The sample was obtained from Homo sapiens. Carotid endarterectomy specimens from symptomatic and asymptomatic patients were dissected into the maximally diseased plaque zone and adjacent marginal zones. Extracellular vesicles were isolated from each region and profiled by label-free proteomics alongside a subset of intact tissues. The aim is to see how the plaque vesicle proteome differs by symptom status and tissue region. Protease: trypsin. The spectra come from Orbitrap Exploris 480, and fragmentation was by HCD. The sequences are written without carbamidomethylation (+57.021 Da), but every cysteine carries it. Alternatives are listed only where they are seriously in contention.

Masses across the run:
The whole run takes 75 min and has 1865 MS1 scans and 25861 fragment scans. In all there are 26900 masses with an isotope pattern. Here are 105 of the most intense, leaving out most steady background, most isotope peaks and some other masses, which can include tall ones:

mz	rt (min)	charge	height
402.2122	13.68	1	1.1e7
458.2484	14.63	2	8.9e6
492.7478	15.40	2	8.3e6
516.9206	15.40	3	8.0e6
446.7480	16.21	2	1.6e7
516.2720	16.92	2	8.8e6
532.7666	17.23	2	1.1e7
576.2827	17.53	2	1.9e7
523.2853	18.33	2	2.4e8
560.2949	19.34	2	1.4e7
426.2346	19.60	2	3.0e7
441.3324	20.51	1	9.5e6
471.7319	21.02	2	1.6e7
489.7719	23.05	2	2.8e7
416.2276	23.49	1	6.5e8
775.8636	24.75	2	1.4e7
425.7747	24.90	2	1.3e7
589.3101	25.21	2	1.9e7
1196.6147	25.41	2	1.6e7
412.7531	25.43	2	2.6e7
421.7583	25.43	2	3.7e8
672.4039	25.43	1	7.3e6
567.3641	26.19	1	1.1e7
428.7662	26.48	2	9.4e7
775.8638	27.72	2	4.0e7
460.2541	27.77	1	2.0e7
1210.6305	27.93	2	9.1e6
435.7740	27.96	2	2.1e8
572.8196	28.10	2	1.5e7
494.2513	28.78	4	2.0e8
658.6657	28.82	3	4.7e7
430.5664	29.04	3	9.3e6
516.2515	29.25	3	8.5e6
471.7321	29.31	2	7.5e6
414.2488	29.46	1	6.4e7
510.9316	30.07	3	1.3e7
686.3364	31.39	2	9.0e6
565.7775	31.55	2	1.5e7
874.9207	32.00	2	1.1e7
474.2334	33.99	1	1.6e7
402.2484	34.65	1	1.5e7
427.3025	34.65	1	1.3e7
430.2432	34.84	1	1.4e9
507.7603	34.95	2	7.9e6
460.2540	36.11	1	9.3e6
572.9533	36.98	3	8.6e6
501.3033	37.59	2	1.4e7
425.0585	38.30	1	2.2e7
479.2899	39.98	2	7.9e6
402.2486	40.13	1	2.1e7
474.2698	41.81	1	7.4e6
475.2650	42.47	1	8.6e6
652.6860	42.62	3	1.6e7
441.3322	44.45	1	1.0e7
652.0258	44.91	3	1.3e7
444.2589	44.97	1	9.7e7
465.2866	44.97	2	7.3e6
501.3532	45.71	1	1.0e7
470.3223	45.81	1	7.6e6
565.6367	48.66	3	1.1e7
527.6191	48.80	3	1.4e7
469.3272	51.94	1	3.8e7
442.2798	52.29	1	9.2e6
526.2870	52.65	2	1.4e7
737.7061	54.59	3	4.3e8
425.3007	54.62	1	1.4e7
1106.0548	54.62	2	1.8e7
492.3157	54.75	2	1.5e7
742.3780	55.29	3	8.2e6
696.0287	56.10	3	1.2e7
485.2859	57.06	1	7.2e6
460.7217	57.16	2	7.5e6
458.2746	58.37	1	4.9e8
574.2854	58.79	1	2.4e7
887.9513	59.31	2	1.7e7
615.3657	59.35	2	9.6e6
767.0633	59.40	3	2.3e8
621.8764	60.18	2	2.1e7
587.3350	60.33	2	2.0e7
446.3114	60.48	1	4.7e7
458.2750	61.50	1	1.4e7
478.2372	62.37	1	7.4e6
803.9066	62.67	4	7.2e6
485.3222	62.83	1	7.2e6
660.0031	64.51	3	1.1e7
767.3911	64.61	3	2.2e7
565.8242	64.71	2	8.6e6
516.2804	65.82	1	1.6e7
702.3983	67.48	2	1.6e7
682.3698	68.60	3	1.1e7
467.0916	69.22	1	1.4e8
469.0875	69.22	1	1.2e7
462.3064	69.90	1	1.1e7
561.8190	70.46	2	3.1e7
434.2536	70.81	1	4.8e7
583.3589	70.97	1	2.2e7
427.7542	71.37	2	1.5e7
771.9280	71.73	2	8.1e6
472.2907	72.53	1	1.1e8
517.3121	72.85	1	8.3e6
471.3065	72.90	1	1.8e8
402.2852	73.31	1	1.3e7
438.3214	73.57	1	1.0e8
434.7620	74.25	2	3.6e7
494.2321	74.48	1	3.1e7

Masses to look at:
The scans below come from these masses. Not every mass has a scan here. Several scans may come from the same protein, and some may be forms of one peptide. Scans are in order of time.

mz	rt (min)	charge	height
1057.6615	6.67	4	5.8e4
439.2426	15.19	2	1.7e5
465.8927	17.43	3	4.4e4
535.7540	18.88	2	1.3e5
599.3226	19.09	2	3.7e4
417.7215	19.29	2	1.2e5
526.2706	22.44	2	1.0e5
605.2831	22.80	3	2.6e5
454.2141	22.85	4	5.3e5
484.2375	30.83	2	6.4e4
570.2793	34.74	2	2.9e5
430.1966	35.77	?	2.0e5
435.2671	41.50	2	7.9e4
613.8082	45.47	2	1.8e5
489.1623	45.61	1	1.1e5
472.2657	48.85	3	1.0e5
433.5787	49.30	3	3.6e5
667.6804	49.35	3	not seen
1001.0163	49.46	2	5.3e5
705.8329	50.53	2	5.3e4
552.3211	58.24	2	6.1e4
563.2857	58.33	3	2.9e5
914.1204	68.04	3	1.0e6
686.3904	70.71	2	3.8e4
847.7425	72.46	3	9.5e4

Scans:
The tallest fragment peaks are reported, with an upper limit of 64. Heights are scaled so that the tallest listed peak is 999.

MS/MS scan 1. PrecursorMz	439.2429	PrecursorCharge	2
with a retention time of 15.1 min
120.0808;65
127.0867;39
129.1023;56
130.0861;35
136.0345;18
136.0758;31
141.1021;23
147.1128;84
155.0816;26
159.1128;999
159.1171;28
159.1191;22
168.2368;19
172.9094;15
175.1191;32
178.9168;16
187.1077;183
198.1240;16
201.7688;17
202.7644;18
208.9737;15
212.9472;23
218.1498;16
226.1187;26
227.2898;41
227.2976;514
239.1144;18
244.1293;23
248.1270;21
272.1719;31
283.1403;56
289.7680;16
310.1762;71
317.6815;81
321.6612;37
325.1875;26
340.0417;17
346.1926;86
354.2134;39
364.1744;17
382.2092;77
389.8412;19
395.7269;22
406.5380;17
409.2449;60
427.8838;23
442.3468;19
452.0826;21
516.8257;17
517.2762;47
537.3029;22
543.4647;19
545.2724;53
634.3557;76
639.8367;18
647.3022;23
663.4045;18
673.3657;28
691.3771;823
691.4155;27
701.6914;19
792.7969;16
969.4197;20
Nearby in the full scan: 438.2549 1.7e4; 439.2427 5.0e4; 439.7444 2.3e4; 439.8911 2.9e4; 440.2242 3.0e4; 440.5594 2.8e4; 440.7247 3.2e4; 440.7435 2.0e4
Candidate: SVGPQVYK
Assignment confidence: near certain
Protein: Delta-sarcoglycan (SGCD, Q92629)
Peak labels: 127.0867 = int GP-28, 129.1023 = y1-18, 130.0861 = y1-17, 136.0758 = imm Y, 147.1128 = y1, 155.0816 = int GP, 159.1128 = a2, 187.1077 = b2, 226.1187 = b3-18, 244.1293 = b3, 283.1403 = int GPQ, 310.1762 = y2, 317.6815 = y5^2, 325.1875 = int PQV, 346.1926 = y6^2, 382.2092 = int VGPQ, 395.7269 = y7^2, 409.2449 = y3, 537.3029 = y4, 634.3557 = y5, 691.3771 = y6

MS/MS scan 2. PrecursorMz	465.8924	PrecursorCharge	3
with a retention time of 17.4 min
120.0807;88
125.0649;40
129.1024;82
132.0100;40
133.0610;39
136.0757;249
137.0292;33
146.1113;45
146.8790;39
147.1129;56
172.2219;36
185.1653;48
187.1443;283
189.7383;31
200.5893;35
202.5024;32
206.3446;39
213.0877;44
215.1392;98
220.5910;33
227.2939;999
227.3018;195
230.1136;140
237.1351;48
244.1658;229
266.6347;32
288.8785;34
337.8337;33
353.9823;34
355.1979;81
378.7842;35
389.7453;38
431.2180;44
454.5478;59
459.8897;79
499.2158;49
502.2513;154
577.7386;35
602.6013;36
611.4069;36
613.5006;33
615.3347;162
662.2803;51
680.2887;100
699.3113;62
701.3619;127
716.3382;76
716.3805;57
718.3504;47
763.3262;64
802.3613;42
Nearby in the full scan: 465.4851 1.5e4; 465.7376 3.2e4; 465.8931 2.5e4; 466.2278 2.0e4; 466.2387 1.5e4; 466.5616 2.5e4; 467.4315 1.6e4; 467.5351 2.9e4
Candidate: KDEGSYTLEEPK
Assignment confidence: very likely
Protein: Syndecan-3 (SDC3, O75056)
Peak labels: 129.1024 = y1-18, 136.0757 = imm Y, 147.1129 = y1, 244.1658 = y2, 355.1979 = y3-18, 431.2180 = y7-18^2, 459.8897 = precursor-18^3, 499.2158 = b5-18, 502.2513 = y4, 615.3347 = y5, 662.2803 = b6-18, 680.2887 = b6, 716.3805 = y6, 763.3262 = b7-18

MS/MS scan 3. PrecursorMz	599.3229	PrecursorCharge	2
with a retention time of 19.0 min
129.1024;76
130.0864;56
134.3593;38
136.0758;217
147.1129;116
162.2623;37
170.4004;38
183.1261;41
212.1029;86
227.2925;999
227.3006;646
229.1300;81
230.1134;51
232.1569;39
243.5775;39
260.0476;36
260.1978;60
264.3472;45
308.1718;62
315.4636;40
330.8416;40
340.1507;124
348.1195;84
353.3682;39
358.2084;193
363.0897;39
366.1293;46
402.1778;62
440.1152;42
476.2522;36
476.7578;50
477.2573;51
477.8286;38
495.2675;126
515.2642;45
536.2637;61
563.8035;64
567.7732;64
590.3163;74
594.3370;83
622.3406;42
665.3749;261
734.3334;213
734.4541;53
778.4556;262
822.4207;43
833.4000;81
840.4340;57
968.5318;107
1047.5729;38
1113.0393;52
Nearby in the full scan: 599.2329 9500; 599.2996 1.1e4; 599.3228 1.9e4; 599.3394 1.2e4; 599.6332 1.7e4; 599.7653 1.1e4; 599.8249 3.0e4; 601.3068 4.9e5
Candidate: AGTW[+3.9949]LAVHPNK
Assignment confidence: very likely
Protein: Sushi domain-containing protein 2 (SUSD2, Q9UGT4)
Peak labels: 129.1024 = y1-18, 130.0864 = y1-17, 147.1129 = y1, 212.1029 = b3-18, 230.1134 = b3, 308.1718 = int AVH, 358.2084 = y3, 402.1778 = b4-18, 476.2522 = y8-17^2, 477.2573 = y4-18, 495.2675 = y4, 515.2642 = b5-18, 563.8035 = y10^2, 590.3163 = precursor-18^2, 594.3370 = y5, 665.3749 = y6, 778.4556 = y7, 822.4207 = b8-18, 840.4340 = b8, 968.5318 = y8

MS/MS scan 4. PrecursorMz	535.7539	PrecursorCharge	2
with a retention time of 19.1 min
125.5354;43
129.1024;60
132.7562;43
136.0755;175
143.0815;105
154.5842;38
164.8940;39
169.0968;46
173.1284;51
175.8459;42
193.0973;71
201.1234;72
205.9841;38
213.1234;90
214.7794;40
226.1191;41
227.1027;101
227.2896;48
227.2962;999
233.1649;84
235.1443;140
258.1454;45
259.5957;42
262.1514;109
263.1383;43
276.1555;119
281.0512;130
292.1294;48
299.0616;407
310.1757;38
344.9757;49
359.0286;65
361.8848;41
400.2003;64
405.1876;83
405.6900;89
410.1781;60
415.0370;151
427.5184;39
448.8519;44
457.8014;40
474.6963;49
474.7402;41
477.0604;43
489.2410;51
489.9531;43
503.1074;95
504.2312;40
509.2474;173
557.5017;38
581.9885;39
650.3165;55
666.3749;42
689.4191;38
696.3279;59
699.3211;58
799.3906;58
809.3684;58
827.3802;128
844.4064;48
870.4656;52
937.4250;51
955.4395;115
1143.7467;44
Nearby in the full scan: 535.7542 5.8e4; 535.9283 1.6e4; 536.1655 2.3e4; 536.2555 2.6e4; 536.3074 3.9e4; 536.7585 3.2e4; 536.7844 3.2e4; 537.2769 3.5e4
Candidate: GNTHVW[+3.9949]GAQP
Assignment confidence: very likely
Protein: Sushi domain-containing protein 2 (SUSD2, Q9UGT4)
Peak labels: 226.1191 = y2-18, 227.1027 = y2-17, 405.1876 = b8-18^2, 410.1781 = b4, 509.2474 = b5, 699.3211 = b6, 799.3906 = a8, 809.3684 = b8-18, 827.3802 = b8, 937.4250 = b9-18, 955.4395 = b9

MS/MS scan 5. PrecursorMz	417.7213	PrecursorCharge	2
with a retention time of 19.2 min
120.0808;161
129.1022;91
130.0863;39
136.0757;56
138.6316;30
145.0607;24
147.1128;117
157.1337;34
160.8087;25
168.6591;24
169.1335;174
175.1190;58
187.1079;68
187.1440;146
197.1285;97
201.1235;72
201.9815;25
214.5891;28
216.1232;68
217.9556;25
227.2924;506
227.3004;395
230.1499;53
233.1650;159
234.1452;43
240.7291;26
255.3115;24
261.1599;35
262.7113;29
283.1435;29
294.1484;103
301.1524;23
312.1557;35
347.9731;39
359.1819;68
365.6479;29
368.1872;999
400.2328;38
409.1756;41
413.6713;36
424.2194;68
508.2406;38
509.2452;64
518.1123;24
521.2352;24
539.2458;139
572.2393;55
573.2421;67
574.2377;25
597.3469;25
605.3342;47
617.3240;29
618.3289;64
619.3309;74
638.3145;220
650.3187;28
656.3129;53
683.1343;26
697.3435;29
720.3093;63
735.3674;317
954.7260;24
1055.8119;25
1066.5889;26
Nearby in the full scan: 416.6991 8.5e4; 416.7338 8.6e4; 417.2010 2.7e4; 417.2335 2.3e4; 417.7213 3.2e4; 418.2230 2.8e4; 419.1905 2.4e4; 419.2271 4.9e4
Candidate: VPVDW[+3.9949]SK
Assignment confidence: very likely
Protein: Plastin-3 (PLS3, P13797)
Peak labels: 129.1022 = y1-18, 130.0863 = y1-17, 147.1128 = y1, 169.1335 = a2, 197.1285 = b2, 234.1452 = y2, 312.1557 = int PVD, 359.1819 = y6-18^2, 368.1872 = y6^2, 424.2194 = y3, 521.2352 = y4-18, 539.2458 = y4, 638.3145 = y5, 735.3674 = y6

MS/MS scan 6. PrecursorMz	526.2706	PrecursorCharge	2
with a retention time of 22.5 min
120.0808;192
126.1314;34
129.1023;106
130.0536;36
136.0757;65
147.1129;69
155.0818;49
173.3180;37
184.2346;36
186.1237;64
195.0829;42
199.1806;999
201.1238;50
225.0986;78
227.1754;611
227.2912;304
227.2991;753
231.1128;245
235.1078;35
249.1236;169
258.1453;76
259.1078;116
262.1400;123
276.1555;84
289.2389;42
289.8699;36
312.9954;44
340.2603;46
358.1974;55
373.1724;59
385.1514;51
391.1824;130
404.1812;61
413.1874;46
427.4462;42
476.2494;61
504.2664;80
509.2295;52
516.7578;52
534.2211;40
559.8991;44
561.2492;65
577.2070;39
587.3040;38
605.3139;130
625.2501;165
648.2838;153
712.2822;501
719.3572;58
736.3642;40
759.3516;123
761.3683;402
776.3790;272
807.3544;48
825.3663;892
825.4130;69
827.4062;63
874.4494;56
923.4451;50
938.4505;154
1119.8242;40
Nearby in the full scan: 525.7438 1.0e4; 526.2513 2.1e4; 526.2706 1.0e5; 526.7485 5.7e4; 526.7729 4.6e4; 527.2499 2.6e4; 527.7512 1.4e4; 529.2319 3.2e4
Candidate: LLLSSM[+15.9949]DEK
Assignment confidence: near certain
Protein: Integrin alpha-9 (ITGA9, Q13797)
Peak labels: 129.1023 = y1-18, 147.1129 = y1, 199.1806 = a2, 201.1238 = int LS, 227.1754 = b2, 258.1453 = y2-18, 276.1555 = y2, 340.2603 = b3, 373.1724 = y3-18, 391.1824 = y3, 404.1812 = y7-18^2, 413.1874 = y7^2, 561.2492 = y5-64, 625.2501 = y5, 648.2838 = y6-64, 712.2822 = y6, 761.3683 = y7-64, 776.3790 = b7, 807.3544 = y7-18, 825.3663 = y7, 874.4494 = y8-64, 938.4505 = y8
Likely also present: EFGNTLEDK, charge 2, m/z 526.75; its peaks: 262.1400 = y2, 504.2664 = y4, 605.3139 = y5, 719.3572 = y6, 923.4451 = y8

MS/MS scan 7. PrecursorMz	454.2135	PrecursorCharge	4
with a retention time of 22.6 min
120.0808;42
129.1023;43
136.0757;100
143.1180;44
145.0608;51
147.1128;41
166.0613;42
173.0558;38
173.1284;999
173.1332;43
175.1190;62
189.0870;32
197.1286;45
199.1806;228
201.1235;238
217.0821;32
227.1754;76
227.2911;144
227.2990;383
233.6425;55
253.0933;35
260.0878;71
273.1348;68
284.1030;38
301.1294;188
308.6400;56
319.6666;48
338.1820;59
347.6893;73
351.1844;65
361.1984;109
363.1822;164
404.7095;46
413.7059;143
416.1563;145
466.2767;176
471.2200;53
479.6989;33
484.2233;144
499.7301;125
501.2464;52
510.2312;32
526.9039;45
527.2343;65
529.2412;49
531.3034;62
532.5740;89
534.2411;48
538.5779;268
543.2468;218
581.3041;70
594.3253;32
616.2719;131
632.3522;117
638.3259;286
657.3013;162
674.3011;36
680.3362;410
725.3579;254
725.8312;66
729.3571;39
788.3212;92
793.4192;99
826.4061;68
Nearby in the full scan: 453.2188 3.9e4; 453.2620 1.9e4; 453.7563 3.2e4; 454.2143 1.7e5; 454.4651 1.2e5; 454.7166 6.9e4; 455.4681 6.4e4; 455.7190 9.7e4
Candidate: SLYHDISGDTSGDYRK
Assignment confidence: near certain
Protein: Annexin A11 (ANXA11, P50995)
Peak labels: 129.1023 = y1-18, 136.0757 = imm Y, 145.0608 = int SG, 147.1128 = y1, 173.0558 = int GD, 173.1284 = a2, 189.0870 = int TS, 201.1235 = b2, 217.0821 = int DT, 233.6425 = y3^2, 253.0933 = int HD, 260.0878 = int SGD, 273.1348 = int YH-28, 301.1294 = int YH, 308.6400 = b5^2, 319.6666 = y5^2, 363.1822 = y6^2, 413.7059 = y7^2, 416.1563 = int YHD, 466.2767 = y3, 471.2200 = y8^2, 484.2233 = y13^3, 499.7301 = y9^2, 501.2464 = b4, 529.2412 = int LYHD, 534.2411 = y10-18^2, 538.5779 = y14^3, 543.2468 = y10^2, 581.3041 = y4, 616.2719 = b5, 638.3259 = y5, 657.3013 = y12^2, 725.3579 = y6, 725.8312 = y13^2, 729.3571 = b6, 826.4061 = y7

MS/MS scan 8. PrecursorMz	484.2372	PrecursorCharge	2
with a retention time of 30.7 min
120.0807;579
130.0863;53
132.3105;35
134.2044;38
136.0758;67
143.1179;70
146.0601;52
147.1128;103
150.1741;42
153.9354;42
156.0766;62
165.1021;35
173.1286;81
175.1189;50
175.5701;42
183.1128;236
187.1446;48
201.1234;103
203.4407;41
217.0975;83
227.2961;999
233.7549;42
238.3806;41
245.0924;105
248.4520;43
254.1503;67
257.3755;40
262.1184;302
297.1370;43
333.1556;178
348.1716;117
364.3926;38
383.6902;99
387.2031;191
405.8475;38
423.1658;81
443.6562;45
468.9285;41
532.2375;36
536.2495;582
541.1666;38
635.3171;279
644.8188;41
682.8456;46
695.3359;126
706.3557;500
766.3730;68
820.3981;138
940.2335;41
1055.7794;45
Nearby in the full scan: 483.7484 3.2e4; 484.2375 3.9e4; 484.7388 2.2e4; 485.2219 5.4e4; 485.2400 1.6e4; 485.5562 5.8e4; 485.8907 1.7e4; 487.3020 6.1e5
Candidate: unidentified

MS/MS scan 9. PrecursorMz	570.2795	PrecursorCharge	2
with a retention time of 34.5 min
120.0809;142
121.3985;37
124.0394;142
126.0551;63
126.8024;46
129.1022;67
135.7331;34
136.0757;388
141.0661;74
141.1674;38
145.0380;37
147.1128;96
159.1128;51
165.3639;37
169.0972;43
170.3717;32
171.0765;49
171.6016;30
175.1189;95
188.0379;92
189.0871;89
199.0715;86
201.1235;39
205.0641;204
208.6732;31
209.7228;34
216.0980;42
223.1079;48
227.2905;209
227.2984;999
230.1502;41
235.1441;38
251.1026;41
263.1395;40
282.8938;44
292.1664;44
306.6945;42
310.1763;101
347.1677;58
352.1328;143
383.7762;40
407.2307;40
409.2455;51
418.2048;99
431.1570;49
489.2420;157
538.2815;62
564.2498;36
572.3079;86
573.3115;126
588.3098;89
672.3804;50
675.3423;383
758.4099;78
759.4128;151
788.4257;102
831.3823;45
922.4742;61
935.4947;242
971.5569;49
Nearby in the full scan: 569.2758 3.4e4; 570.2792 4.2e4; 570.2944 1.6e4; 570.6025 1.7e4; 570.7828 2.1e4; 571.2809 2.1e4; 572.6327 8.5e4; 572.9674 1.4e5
Candidate: GM[+15.9949]FLSVAAGDR
Assignment confidence: near certain
Protein: Sushi domain-containing protein 2 (SUSD2, Q9UGT4)
Peak labels: 120.0809 = imm F, 141.0661 = b2-64, 175.1189 = y1, 205.0641 = b2, 347.1677 = y3, 352.1328 = b3, 418.2048 = y4, 489.2420 = y5, 538.2815 = precursor-64^2, 588.3098 = y6, 675.3423 = y7, 788.4257 = y8, 935.4947 = y9

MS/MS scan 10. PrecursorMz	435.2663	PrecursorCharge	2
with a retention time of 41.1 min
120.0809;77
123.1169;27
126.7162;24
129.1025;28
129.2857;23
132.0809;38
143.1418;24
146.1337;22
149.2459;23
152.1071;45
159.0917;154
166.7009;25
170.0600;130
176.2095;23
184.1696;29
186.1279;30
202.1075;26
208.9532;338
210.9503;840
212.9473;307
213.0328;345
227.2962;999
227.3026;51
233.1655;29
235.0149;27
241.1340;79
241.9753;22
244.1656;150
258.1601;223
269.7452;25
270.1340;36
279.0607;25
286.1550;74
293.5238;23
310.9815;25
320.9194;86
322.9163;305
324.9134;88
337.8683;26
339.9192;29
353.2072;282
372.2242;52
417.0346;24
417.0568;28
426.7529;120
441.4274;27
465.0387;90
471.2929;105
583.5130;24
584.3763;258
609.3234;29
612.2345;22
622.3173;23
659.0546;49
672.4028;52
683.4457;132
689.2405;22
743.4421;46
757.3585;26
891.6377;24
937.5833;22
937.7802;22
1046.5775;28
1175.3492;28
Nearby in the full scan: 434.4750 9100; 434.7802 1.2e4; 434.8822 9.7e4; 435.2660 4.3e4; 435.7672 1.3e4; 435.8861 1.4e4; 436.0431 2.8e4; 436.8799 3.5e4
Candidate: WVLVGAPK
Assignment confidence: near certain
Protein: Integrin alpha-9 (ITGA9, Q13797)
Peak labels: 129.1025 = y1-18, 159.0917 = imm W, 244.1656 = y2, 258.1601 = a2, 286.1550 = b2, 372.2242 = y4, 426.7529 = precursor-17^2, 471.2929 = y5, 584.3763 = y6, 683.4457 = y7

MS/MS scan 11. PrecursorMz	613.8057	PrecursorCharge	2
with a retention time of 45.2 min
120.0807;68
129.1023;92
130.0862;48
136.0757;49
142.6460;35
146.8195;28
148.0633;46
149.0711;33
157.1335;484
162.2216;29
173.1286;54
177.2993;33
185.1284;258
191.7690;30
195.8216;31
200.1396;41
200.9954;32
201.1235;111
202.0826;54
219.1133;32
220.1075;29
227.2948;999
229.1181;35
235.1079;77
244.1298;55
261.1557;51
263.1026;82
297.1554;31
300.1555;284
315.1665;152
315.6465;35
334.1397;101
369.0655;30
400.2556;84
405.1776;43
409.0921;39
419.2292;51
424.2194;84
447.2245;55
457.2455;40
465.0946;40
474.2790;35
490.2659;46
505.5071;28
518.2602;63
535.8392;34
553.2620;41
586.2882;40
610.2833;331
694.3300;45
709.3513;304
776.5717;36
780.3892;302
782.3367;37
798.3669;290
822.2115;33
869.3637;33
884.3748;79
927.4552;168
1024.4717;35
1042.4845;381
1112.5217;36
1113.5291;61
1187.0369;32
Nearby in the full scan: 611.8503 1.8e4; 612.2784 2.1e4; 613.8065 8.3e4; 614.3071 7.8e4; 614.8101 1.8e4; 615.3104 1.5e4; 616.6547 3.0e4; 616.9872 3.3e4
Candidate: ALDFAVGEYNK
Assignment confidence: near certain
Protein: Cystatin-C (CST3, P01034)
Peak labels: 120.0807 = imm F, 129.1023 = y1-18, 130.0862 = y1-17, 136.0757 = imm Y, 157.1335 = a2, 185.1284 = b2, 201.1235 = int LD-28, 219.1133 = int FA, 229.1181 = int LD, 235.1079 = int DF-28, 244.1298 = y2-17, 261.1557 = y2, 263.1026 = int DF, 300.1555 = b3, 334.1397 = int DFA, 419.2292 = a4, 424.2194 = y3, 447.2245 = b4, 490.2659 = a5, 518.2602 = b5, 553.2620 = y4, 610.2833 = y5, 709.3513 = y6, 780.3892 = y7, 927.4552 = y8, 1024.4717 = y9-18, 1042.4845 = y9

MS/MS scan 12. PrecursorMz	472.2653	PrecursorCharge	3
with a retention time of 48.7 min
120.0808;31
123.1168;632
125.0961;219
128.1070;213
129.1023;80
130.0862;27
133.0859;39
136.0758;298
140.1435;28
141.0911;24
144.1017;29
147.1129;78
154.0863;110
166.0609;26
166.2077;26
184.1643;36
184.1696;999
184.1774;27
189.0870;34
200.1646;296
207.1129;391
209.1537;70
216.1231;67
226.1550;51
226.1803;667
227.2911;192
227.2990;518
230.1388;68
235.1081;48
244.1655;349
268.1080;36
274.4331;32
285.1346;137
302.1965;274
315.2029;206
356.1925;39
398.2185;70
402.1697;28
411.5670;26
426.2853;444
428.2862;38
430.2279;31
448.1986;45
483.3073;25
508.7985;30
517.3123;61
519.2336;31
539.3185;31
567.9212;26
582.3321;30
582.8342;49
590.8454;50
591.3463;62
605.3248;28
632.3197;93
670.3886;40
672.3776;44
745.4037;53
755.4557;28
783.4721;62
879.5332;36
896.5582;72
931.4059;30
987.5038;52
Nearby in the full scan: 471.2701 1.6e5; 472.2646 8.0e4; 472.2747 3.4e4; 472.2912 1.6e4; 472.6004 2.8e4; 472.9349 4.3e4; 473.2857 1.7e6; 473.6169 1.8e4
Candidate: AYFHLLNQIAPK
Assignment confidence: near certain
Protein: Plastin-3 (PLS3, P13797) (or a close relative)
Peak labels: 120.0808 = imm F, 129.1023 = y1-18, 130.0862 = y1-17, 136.0758 = imm Y, 147.1129 = y1, 207.1129 = a2, 226.1550 = y2-18, 235.1081 = b2, 244.1655 = y2, 315.2029 = y3, 356.1925 = int LNQ, 398.2185 = int FHL, 428.2862 = y4, 430.2279 = b7^2, 448.1986 = int YFH, 508.7985 = y9-17^2, 517.3123 = y9^2, 519.2336 = b4, 539.3185 = y5-17, 582.3321 = y10-17^2, 590.8454 = y10^2, 591.3463 = y10^2 isotope, 632.3197 = b5, 670.3886 = y6, 672.3776 = y11^2, 745.4037 = b6, 783.4721 = y7, 879.5332 = y8-17, 896.5582 = y8, 987.5038 = b8

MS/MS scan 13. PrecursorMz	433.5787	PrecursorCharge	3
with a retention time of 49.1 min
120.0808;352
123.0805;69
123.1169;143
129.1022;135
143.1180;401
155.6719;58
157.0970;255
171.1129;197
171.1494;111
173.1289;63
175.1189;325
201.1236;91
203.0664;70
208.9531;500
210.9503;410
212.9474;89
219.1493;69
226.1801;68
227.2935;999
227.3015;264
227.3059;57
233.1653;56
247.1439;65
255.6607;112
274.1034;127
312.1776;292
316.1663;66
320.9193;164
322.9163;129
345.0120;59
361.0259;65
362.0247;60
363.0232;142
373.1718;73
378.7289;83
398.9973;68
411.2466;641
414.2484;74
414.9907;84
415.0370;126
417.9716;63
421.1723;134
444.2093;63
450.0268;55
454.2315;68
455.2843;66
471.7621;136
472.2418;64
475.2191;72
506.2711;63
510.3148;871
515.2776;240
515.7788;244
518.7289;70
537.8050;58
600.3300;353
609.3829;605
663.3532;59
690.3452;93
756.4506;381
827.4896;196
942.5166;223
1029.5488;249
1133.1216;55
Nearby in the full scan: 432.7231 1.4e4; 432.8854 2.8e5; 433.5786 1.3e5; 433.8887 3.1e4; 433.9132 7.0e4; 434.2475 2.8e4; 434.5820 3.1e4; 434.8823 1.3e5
Candidate: VGLSDAFVVVHR
Assignment confidence: near certain
Protein: Plexin domain-containing protein 2 (PLXDC2, Q6UX71)
Peak labels: 120.0808 = imm F, 129.1022 = a2, 143.1180 = int GL-28, 157.0970 = b2, 171.1129 = int GL, 173.1289 = int LS-28, 175.1189 = y1, 201.1236 = int LS, 203.0664 = int SD, 219.1493 = int FV-28, 247.1439 = int FV, 255.6607 = y4^2, 274.1034 = int SDA, 312.1776 = y2, 373.1718 = int GLSD, 378.7289 = y6^2, 411.2466 = y3, 414.2484 = y7^2, 421.1723 = int SDAF, 454.2315 = b5-18, 471.7621 = y8^2, 472.2418 = b5, 506.2711 = y9-18^2, 510.3148 = y4, 515.2776 = y9^2, 515.7788 = y9^2 isotope, 600.3300 = y11^2, 609.3829 = y5, 690.3452 = b7, 756.4506 = y6, 827.4896 = y7, 942.5166 = y8, 1029.5488 = y9

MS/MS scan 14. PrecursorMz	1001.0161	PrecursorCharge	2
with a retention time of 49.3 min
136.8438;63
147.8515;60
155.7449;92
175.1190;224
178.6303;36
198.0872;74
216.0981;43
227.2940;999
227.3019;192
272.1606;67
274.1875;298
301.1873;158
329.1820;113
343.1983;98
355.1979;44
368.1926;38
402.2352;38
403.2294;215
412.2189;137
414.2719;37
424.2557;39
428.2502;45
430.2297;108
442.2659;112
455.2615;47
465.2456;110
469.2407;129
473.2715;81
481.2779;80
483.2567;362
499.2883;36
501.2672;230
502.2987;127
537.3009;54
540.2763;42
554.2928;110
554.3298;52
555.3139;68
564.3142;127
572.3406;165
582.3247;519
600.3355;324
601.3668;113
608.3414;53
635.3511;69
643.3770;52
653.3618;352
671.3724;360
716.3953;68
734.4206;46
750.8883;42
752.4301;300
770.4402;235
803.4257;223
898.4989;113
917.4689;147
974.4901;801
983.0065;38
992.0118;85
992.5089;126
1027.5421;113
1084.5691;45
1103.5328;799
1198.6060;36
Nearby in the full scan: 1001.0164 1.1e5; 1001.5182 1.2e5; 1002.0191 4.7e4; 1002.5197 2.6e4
Candidate: GTGLTAVAVQEGNSDVVEVR
Assignment confidence: near certain
Protein: Sushi domain-containing protein 2 (SUSD2, Q9UGT4)
Peak labels: 175.1190 = y1, 198.0872 = b3-18, 216.0981 = b3, 272.1606 = int TGL, 274.1875 = y2, 301.1873 = a4, 329.1820 = b4, 343.1983 = int GLTA, 402.2352 = a5, 403.2294 = y3, 412.2189 = b5-18, 430.2297 = b5, 473.2715 = a6, 483.2567 = b6-18, 501.2672 = b6, 502.2987 = y4, 572.3406 = a7, 582.3247 = b7-18, 600.3355 = b7, 601.3668 = y5, 643.3770 = a8, 653.3618 = b8-18, 671.3724 = b8, 716.3953 = y6, 750.8883 = y14^2, 752.4301 = b9-18, 770.4402 = b9, 803.4257 = y7, 898.4989 = b10, 917.4689 = y8, 974.4901 = y9, 992.0118 = precursor-18^2, 992.5089 = precursor-17^2, 1027.5421 = b11, 1084.5691 = b12, 1103.5328 = y10, 1198.6060 = b13

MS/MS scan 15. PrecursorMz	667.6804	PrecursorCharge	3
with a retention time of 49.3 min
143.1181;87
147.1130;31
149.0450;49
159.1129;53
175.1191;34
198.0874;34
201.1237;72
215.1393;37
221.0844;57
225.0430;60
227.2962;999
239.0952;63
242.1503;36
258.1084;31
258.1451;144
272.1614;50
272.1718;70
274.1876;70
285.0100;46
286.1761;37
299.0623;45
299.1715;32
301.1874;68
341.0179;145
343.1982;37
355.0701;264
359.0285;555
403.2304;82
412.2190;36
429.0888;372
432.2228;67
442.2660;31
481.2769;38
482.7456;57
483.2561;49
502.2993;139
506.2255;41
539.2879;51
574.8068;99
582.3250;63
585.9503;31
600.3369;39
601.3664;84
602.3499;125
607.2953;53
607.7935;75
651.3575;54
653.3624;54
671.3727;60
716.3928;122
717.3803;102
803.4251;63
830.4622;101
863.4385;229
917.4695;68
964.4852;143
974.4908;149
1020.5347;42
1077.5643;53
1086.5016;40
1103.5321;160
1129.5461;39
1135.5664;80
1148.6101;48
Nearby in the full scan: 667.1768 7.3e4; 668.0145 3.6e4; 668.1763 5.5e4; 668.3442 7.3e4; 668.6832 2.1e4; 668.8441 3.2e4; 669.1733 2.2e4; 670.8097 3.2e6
Same neutral mass as scan 14, at another charge and at about the same time. Recurring here: scan 14's y3, y4, y5, y6, y7, y8, y9 and y10.
Candidate: GTGLTAVAVQEGNSDVVEVR
Assignment confidence: near certain
Protein: Sushi domain-containing protein 2 (SUSD2, Q9UGT4)
Peak labels: 175.1191 = y1, 198.0874 = b3-18, 242.1503 = int AVA, 272.1614 = int TGL, 274.1876 = y2, 286.1761 = int LTA, 299.1715 = int AVQ, 301.1874 = y5^2, 343.1982 = int GLTA, 403.2304 = y3, 412.2190 = b5-18, 483.2561 = b6-18, 502.2993 = y4, 582.3250 = b7-18, 600.3369 = b7, 601.3664 = y5, 607.2953 = y11-18^2, 607.7935 = y11-18^2 isotope, 653.3624 = b8-18, 671.3727 = b8, 716.3928 = y6, 803.4251 = y7, 917.4695 = y8, 974.4908 = y9, 1086.5016 = y10-17, 1103.5321 = y10

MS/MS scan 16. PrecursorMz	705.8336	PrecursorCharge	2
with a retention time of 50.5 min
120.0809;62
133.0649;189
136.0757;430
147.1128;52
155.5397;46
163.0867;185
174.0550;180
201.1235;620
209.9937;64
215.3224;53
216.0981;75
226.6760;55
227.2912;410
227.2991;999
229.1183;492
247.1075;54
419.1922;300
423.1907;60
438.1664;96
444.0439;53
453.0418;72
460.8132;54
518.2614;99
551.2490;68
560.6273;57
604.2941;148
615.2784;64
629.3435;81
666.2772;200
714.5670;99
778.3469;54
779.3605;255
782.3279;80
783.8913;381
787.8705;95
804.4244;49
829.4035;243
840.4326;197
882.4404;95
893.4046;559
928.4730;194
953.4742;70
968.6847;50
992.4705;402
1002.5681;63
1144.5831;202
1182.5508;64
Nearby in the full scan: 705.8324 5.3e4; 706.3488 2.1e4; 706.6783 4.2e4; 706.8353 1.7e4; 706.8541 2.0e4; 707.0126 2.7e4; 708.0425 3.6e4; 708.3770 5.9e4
Candidate: DLW[+3.9949]VNIDQM[+15.9949]EK
Assignment confidence: very likely
Protein: Plexin domain-containing protein 2 (PLXDC2, Q6UX71)
Peak labels: 147.1128 = y1, 201.1235 = a2, 229.1183 = b2, 419.1922 = b3, 423.1907 = y3, 518.2614 = b4, 551.2490 = y4, 615.2784 = b5-17, 666.2772 = y5, 779.3605 = y6, 829.4035 = y7-64, 893.4046 = y7, 928.4730 = y8-64, 992.4705 = y8, 1182.5508 = y9

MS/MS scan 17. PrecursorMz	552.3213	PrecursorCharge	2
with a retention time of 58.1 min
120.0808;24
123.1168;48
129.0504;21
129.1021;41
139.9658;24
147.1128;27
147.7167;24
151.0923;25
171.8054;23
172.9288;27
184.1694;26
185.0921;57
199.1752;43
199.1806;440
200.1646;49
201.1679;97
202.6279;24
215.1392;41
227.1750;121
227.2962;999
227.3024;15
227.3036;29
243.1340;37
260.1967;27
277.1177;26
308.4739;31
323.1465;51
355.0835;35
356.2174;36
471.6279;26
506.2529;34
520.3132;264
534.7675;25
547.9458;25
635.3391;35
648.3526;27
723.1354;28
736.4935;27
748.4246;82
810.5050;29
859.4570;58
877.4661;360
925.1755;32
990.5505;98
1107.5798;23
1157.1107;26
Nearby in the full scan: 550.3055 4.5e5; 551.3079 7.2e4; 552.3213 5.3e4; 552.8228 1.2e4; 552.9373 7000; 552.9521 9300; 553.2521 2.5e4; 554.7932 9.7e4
Candidate: LLEIDPYLK
Assignment confidence: near certain
Protein: 1,4-alpha-glucan-branching enzyme (GBE1, Q04446)
Peak labels: 129.1021 = y1-18, 147.1128 = y1, 199.1806 = a2, 215.1392 = int LE-28, 227.1750 = b2, 243.1340 = int LE, 260.1967 = y2, 356.2174 = b3, 520.3132 = y4, 635.3391 = y5, 748.4246 = y6, 859.4570 = y7-18, 877.4661 = y7, 990.5505 = y8

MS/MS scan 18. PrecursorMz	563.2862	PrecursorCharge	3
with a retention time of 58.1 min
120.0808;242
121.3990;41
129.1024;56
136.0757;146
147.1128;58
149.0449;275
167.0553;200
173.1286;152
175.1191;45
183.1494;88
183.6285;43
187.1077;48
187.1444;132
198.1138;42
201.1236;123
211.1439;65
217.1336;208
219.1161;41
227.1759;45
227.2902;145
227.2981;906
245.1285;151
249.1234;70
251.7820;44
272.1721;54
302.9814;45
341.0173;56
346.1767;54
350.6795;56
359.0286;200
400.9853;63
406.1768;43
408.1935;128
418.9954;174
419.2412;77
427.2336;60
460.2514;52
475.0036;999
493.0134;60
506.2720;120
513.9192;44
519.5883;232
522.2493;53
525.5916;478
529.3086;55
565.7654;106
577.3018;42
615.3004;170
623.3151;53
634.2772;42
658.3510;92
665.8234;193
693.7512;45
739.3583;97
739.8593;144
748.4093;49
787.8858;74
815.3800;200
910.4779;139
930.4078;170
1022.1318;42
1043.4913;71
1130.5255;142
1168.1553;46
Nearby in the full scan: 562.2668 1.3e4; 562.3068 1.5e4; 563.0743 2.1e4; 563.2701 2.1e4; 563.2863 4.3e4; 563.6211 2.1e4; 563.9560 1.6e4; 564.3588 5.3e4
Candidate: IPFTVSLDN[+0.9840]GHSFPR
Assignment confidence: near certain
Protein: Sushi domain-containing protein 2 (SUSD2, Q9UGT4)
Peak labels: 120.0808 = imm F, 175.1191 = y1, 183.1494 = a2, 211.1439 = b2, 245.1285 = y4-17^2, 272.1721 = y2, 346.1767 = int PFT, 350.6795 = y6^2, 408.1935 = y7^2, 419.2412 = y3, 506.2720 = y4, 522.2493 = y9^2, 525.5916 = y14^3, 565.7654 = y10^2, 615.3004 = y11^2, 665.8234 = y12^2, 739.3583 = y13^2, 739.8593 = y13^2 isotope, 787.8858 = y14^2, 815.3800 = y7, 930.4078 = y8, 1043.4913 = y9, 1130.5255 = y10

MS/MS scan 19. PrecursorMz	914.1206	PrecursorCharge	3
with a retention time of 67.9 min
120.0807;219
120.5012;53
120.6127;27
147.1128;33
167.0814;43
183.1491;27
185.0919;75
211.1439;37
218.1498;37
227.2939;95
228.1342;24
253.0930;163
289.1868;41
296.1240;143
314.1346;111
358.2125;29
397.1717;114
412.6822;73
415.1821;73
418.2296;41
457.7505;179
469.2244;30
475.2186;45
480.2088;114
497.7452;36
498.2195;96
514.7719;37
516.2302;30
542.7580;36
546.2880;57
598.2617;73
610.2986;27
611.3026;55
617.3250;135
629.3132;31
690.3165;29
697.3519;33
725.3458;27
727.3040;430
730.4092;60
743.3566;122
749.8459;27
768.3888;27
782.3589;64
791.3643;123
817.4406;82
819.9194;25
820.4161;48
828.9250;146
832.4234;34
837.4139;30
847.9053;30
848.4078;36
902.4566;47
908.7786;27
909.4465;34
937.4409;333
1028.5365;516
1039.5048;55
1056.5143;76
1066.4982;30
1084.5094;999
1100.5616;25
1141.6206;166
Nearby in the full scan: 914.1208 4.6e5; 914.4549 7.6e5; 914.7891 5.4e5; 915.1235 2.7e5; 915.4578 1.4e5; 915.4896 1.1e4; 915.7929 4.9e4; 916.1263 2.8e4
Candidate: HDPTFEPLFPSETTLNPSLAQEAAK
Assignment confidence: near certain
Protein: Sushi domain-containing protein 2 (SUSD2, Q9UGT4)
Peak labels: 120.0807 = imm F, 147.1128 = y1, 167.0814 = int PS-18, 183.1491 = int PL-28, 185.0919 = int PS, 211.1439 = int PL, 218.1498 = y2, 228.1342 = int LN, 253.0930 = b2, 289.1868 = y3, 296.1240 = int DPT-18, 314.1346 = int DPT, 358.2125 = int PLF, 412.6822 = b7^2, 415.1821 = int PSET, 418.2296 = y4, 457.7505 = y9^2, 469.2244 = b8^2, 475.2186 = int PTFE, 514.7719 = y10^2, 516.2302 = int PSETT, 542.7580 = b9^2, 546.2880 = y5, 598.2617 = b5, 617.3250 = y6, 629.3132 = int PSETTL, 690.3165 = b12-18^2, 727.3040 = b6, 730.4092 = y7, 749.8459 = b13^2, 791.3643 = b14-18^2, 817.4406 = y8, 819.9194 = y16-18^2, 820.4161 = y16-17^2, 828.9250 = y16^2, 847.9053 = b15-18^2, 848.4078 = b15-18^2 isotope, 902.4566 = y17^2, 909.4465 = a8, 937.4409 = b8, 1028.5365 = y10, 1056.5143 = a9, 1066.4982 = b9-18, 1084.5094 = b9, 1141.6206 = y11

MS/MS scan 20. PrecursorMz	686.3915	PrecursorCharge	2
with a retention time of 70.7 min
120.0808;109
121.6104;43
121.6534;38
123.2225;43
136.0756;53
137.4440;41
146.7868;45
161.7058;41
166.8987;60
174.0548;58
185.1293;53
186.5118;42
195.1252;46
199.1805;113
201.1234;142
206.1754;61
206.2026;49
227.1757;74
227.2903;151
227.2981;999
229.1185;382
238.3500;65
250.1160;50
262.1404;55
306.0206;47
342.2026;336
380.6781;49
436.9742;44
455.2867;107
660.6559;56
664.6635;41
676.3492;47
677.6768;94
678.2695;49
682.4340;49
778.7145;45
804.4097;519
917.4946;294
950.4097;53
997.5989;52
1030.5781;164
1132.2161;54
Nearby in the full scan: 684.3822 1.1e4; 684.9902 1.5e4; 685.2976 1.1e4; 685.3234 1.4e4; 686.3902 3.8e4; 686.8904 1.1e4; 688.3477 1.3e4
Candidate: DLILLGATAIEDK
Assignment confidence: near certain
Protein: Phospholipid-transporting ATPase IC (ATP8B1, O43520)
Peak labels: 185.1293 = int AI, 199.1805 = int LI-28, 201.1234 = a2, 227.1757 = int LI, 229.1185 = b2, 262.1404 = y2, 342.2026 = b3, 455.2867 = b4, 676.3492 = y6, 804.4097 = y8, 917.4946 = y9, 1030.5781 = y10

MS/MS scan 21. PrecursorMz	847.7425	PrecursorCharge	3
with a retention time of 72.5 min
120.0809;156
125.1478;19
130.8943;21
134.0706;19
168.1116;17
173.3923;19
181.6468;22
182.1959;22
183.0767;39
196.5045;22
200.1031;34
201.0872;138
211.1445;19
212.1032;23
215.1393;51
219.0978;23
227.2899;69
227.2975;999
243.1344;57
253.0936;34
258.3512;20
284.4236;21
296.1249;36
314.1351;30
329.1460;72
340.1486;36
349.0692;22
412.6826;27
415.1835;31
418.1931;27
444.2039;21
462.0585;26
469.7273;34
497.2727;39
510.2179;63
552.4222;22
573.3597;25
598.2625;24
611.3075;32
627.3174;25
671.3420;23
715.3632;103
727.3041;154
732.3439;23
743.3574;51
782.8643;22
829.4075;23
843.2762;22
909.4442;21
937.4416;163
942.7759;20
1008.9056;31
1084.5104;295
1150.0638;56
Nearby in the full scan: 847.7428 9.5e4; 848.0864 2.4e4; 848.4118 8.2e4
Relative to scan 19, the neutral mass is about 199.13 Da lighter. Shared peaks include that scan's b2, b5, b6, b7^2, b8 and b9. Moved by the same mass: scan 19's y4 to 219.0978 (y2 here), y6 to 418.1931 (y4 here), y10 to 829.4075 (y8 here).
Candidate: HDPTFEPLFPSETTLNPSLAQEA
Assignment confidence: very likely
Protein: Sushi domain-containing protein 2 (SUSD2, Q9UGT4)
Peak labels: 120.0809 = imm F, 201.0872 = y2-18, 219.0978 = y2, 253.0936 = b2, 296.1249 = int DPT-18, 314.1351 = int DPT, 329.1460 = y3-18, 412.6826 = b7^2, 415.1835 = int PSET, 418.1931 = y4, 497.2727 = int PSLAQ, 598.2625 = b5, 671.3420 = int PLFPSE, 715.3632 = y7, 727.3041 = b6, 829.4075 = y8, 909.4442 = a8, 937.4416 = b8, 1084.5104 = b9

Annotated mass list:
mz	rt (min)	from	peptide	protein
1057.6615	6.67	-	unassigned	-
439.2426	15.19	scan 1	SVGPQVYK	SGCD
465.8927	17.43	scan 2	KDEGSYTLEEPK	SDC3
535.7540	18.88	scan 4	GNTHVW[+3.9949]GAQP	SUSD2
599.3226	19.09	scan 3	AGTW[+3.9949]LAVHPNK	SUSD2
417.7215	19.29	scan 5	VPVDW[+3.9949]SK	PLS3
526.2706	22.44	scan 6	LLLSSM[+15.9949]DEK	ITGA9
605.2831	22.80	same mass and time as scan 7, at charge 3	SLYHDISGDTSGDYRK	ANXA11
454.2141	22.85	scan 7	SLYHDISGDTSGDYRK	ANXA11
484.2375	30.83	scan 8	unassigned	-
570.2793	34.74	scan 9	GM[+15.9949]FLSVAAGDR	SUSD2
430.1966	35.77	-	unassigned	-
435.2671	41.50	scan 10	WVLVGAPK	ITGA9
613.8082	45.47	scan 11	ALDFAVGEYNK	CST3
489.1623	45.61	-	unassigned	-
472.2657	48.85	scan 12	AYFHLLNQIAPK	PLS3 (or a close relative)
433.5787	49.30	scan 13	VGLSDAFVVVHR	PLXDC2
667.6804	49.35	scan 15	GTGLTAVAVQEGNSDVVEVR	SUSD2
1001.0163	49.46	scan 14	GTGLTAVAVQEGNSDVVEVR	SUSD2
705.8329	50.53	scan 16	DLW[+3.9949]VNIDQM[+15.9949]EK	PLXDC2
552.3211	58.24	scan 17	LLEIDPYLK	GBE1
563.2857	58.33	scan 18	IPFTVSLDN[+0.9840]GHSFPR	SUSD2
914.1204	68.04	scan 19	HDPTFEPLFPSETTLNPSLAQEAAK	SUSD2
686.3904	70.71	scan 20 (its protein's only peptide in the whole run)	DLILLGATAIEDK	ATP8B1 (rests on one peptide)
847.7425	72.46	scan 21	HDPTFEPLFPSETTLNPSLAQEA	SUSD2

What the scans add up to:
- Scans 3, 4, 9, 14, 15, 18, 19 and 21: 7 peptides of Sushi domain-containing protein 2 (SUSD2, Q9UGT4). These scans cover residues 126-151, 500-519, 548-558, 657-681 and 813-822 of its 822 residues.
- Scans 5 and 12: 2 peptides of Plastin-3 (PLS3, P13797). These scans cover residues 301-312 and 438-444 of its 630 residues. 1 of the peptides could also come from a close relative.
- Scans 6 and 10: 2 peptides of Integrin alpha-9 (ITGA9, Q13797). These scans cover residues 62-69 and 635-643 of its 1035 residues.
- Scans 13 and 16: 2 peptides of Plexin domain-containing protein 2 (PLXDC2, Q6UX71). These scans cover residues 130-140 and 278-289 of its 529 residues.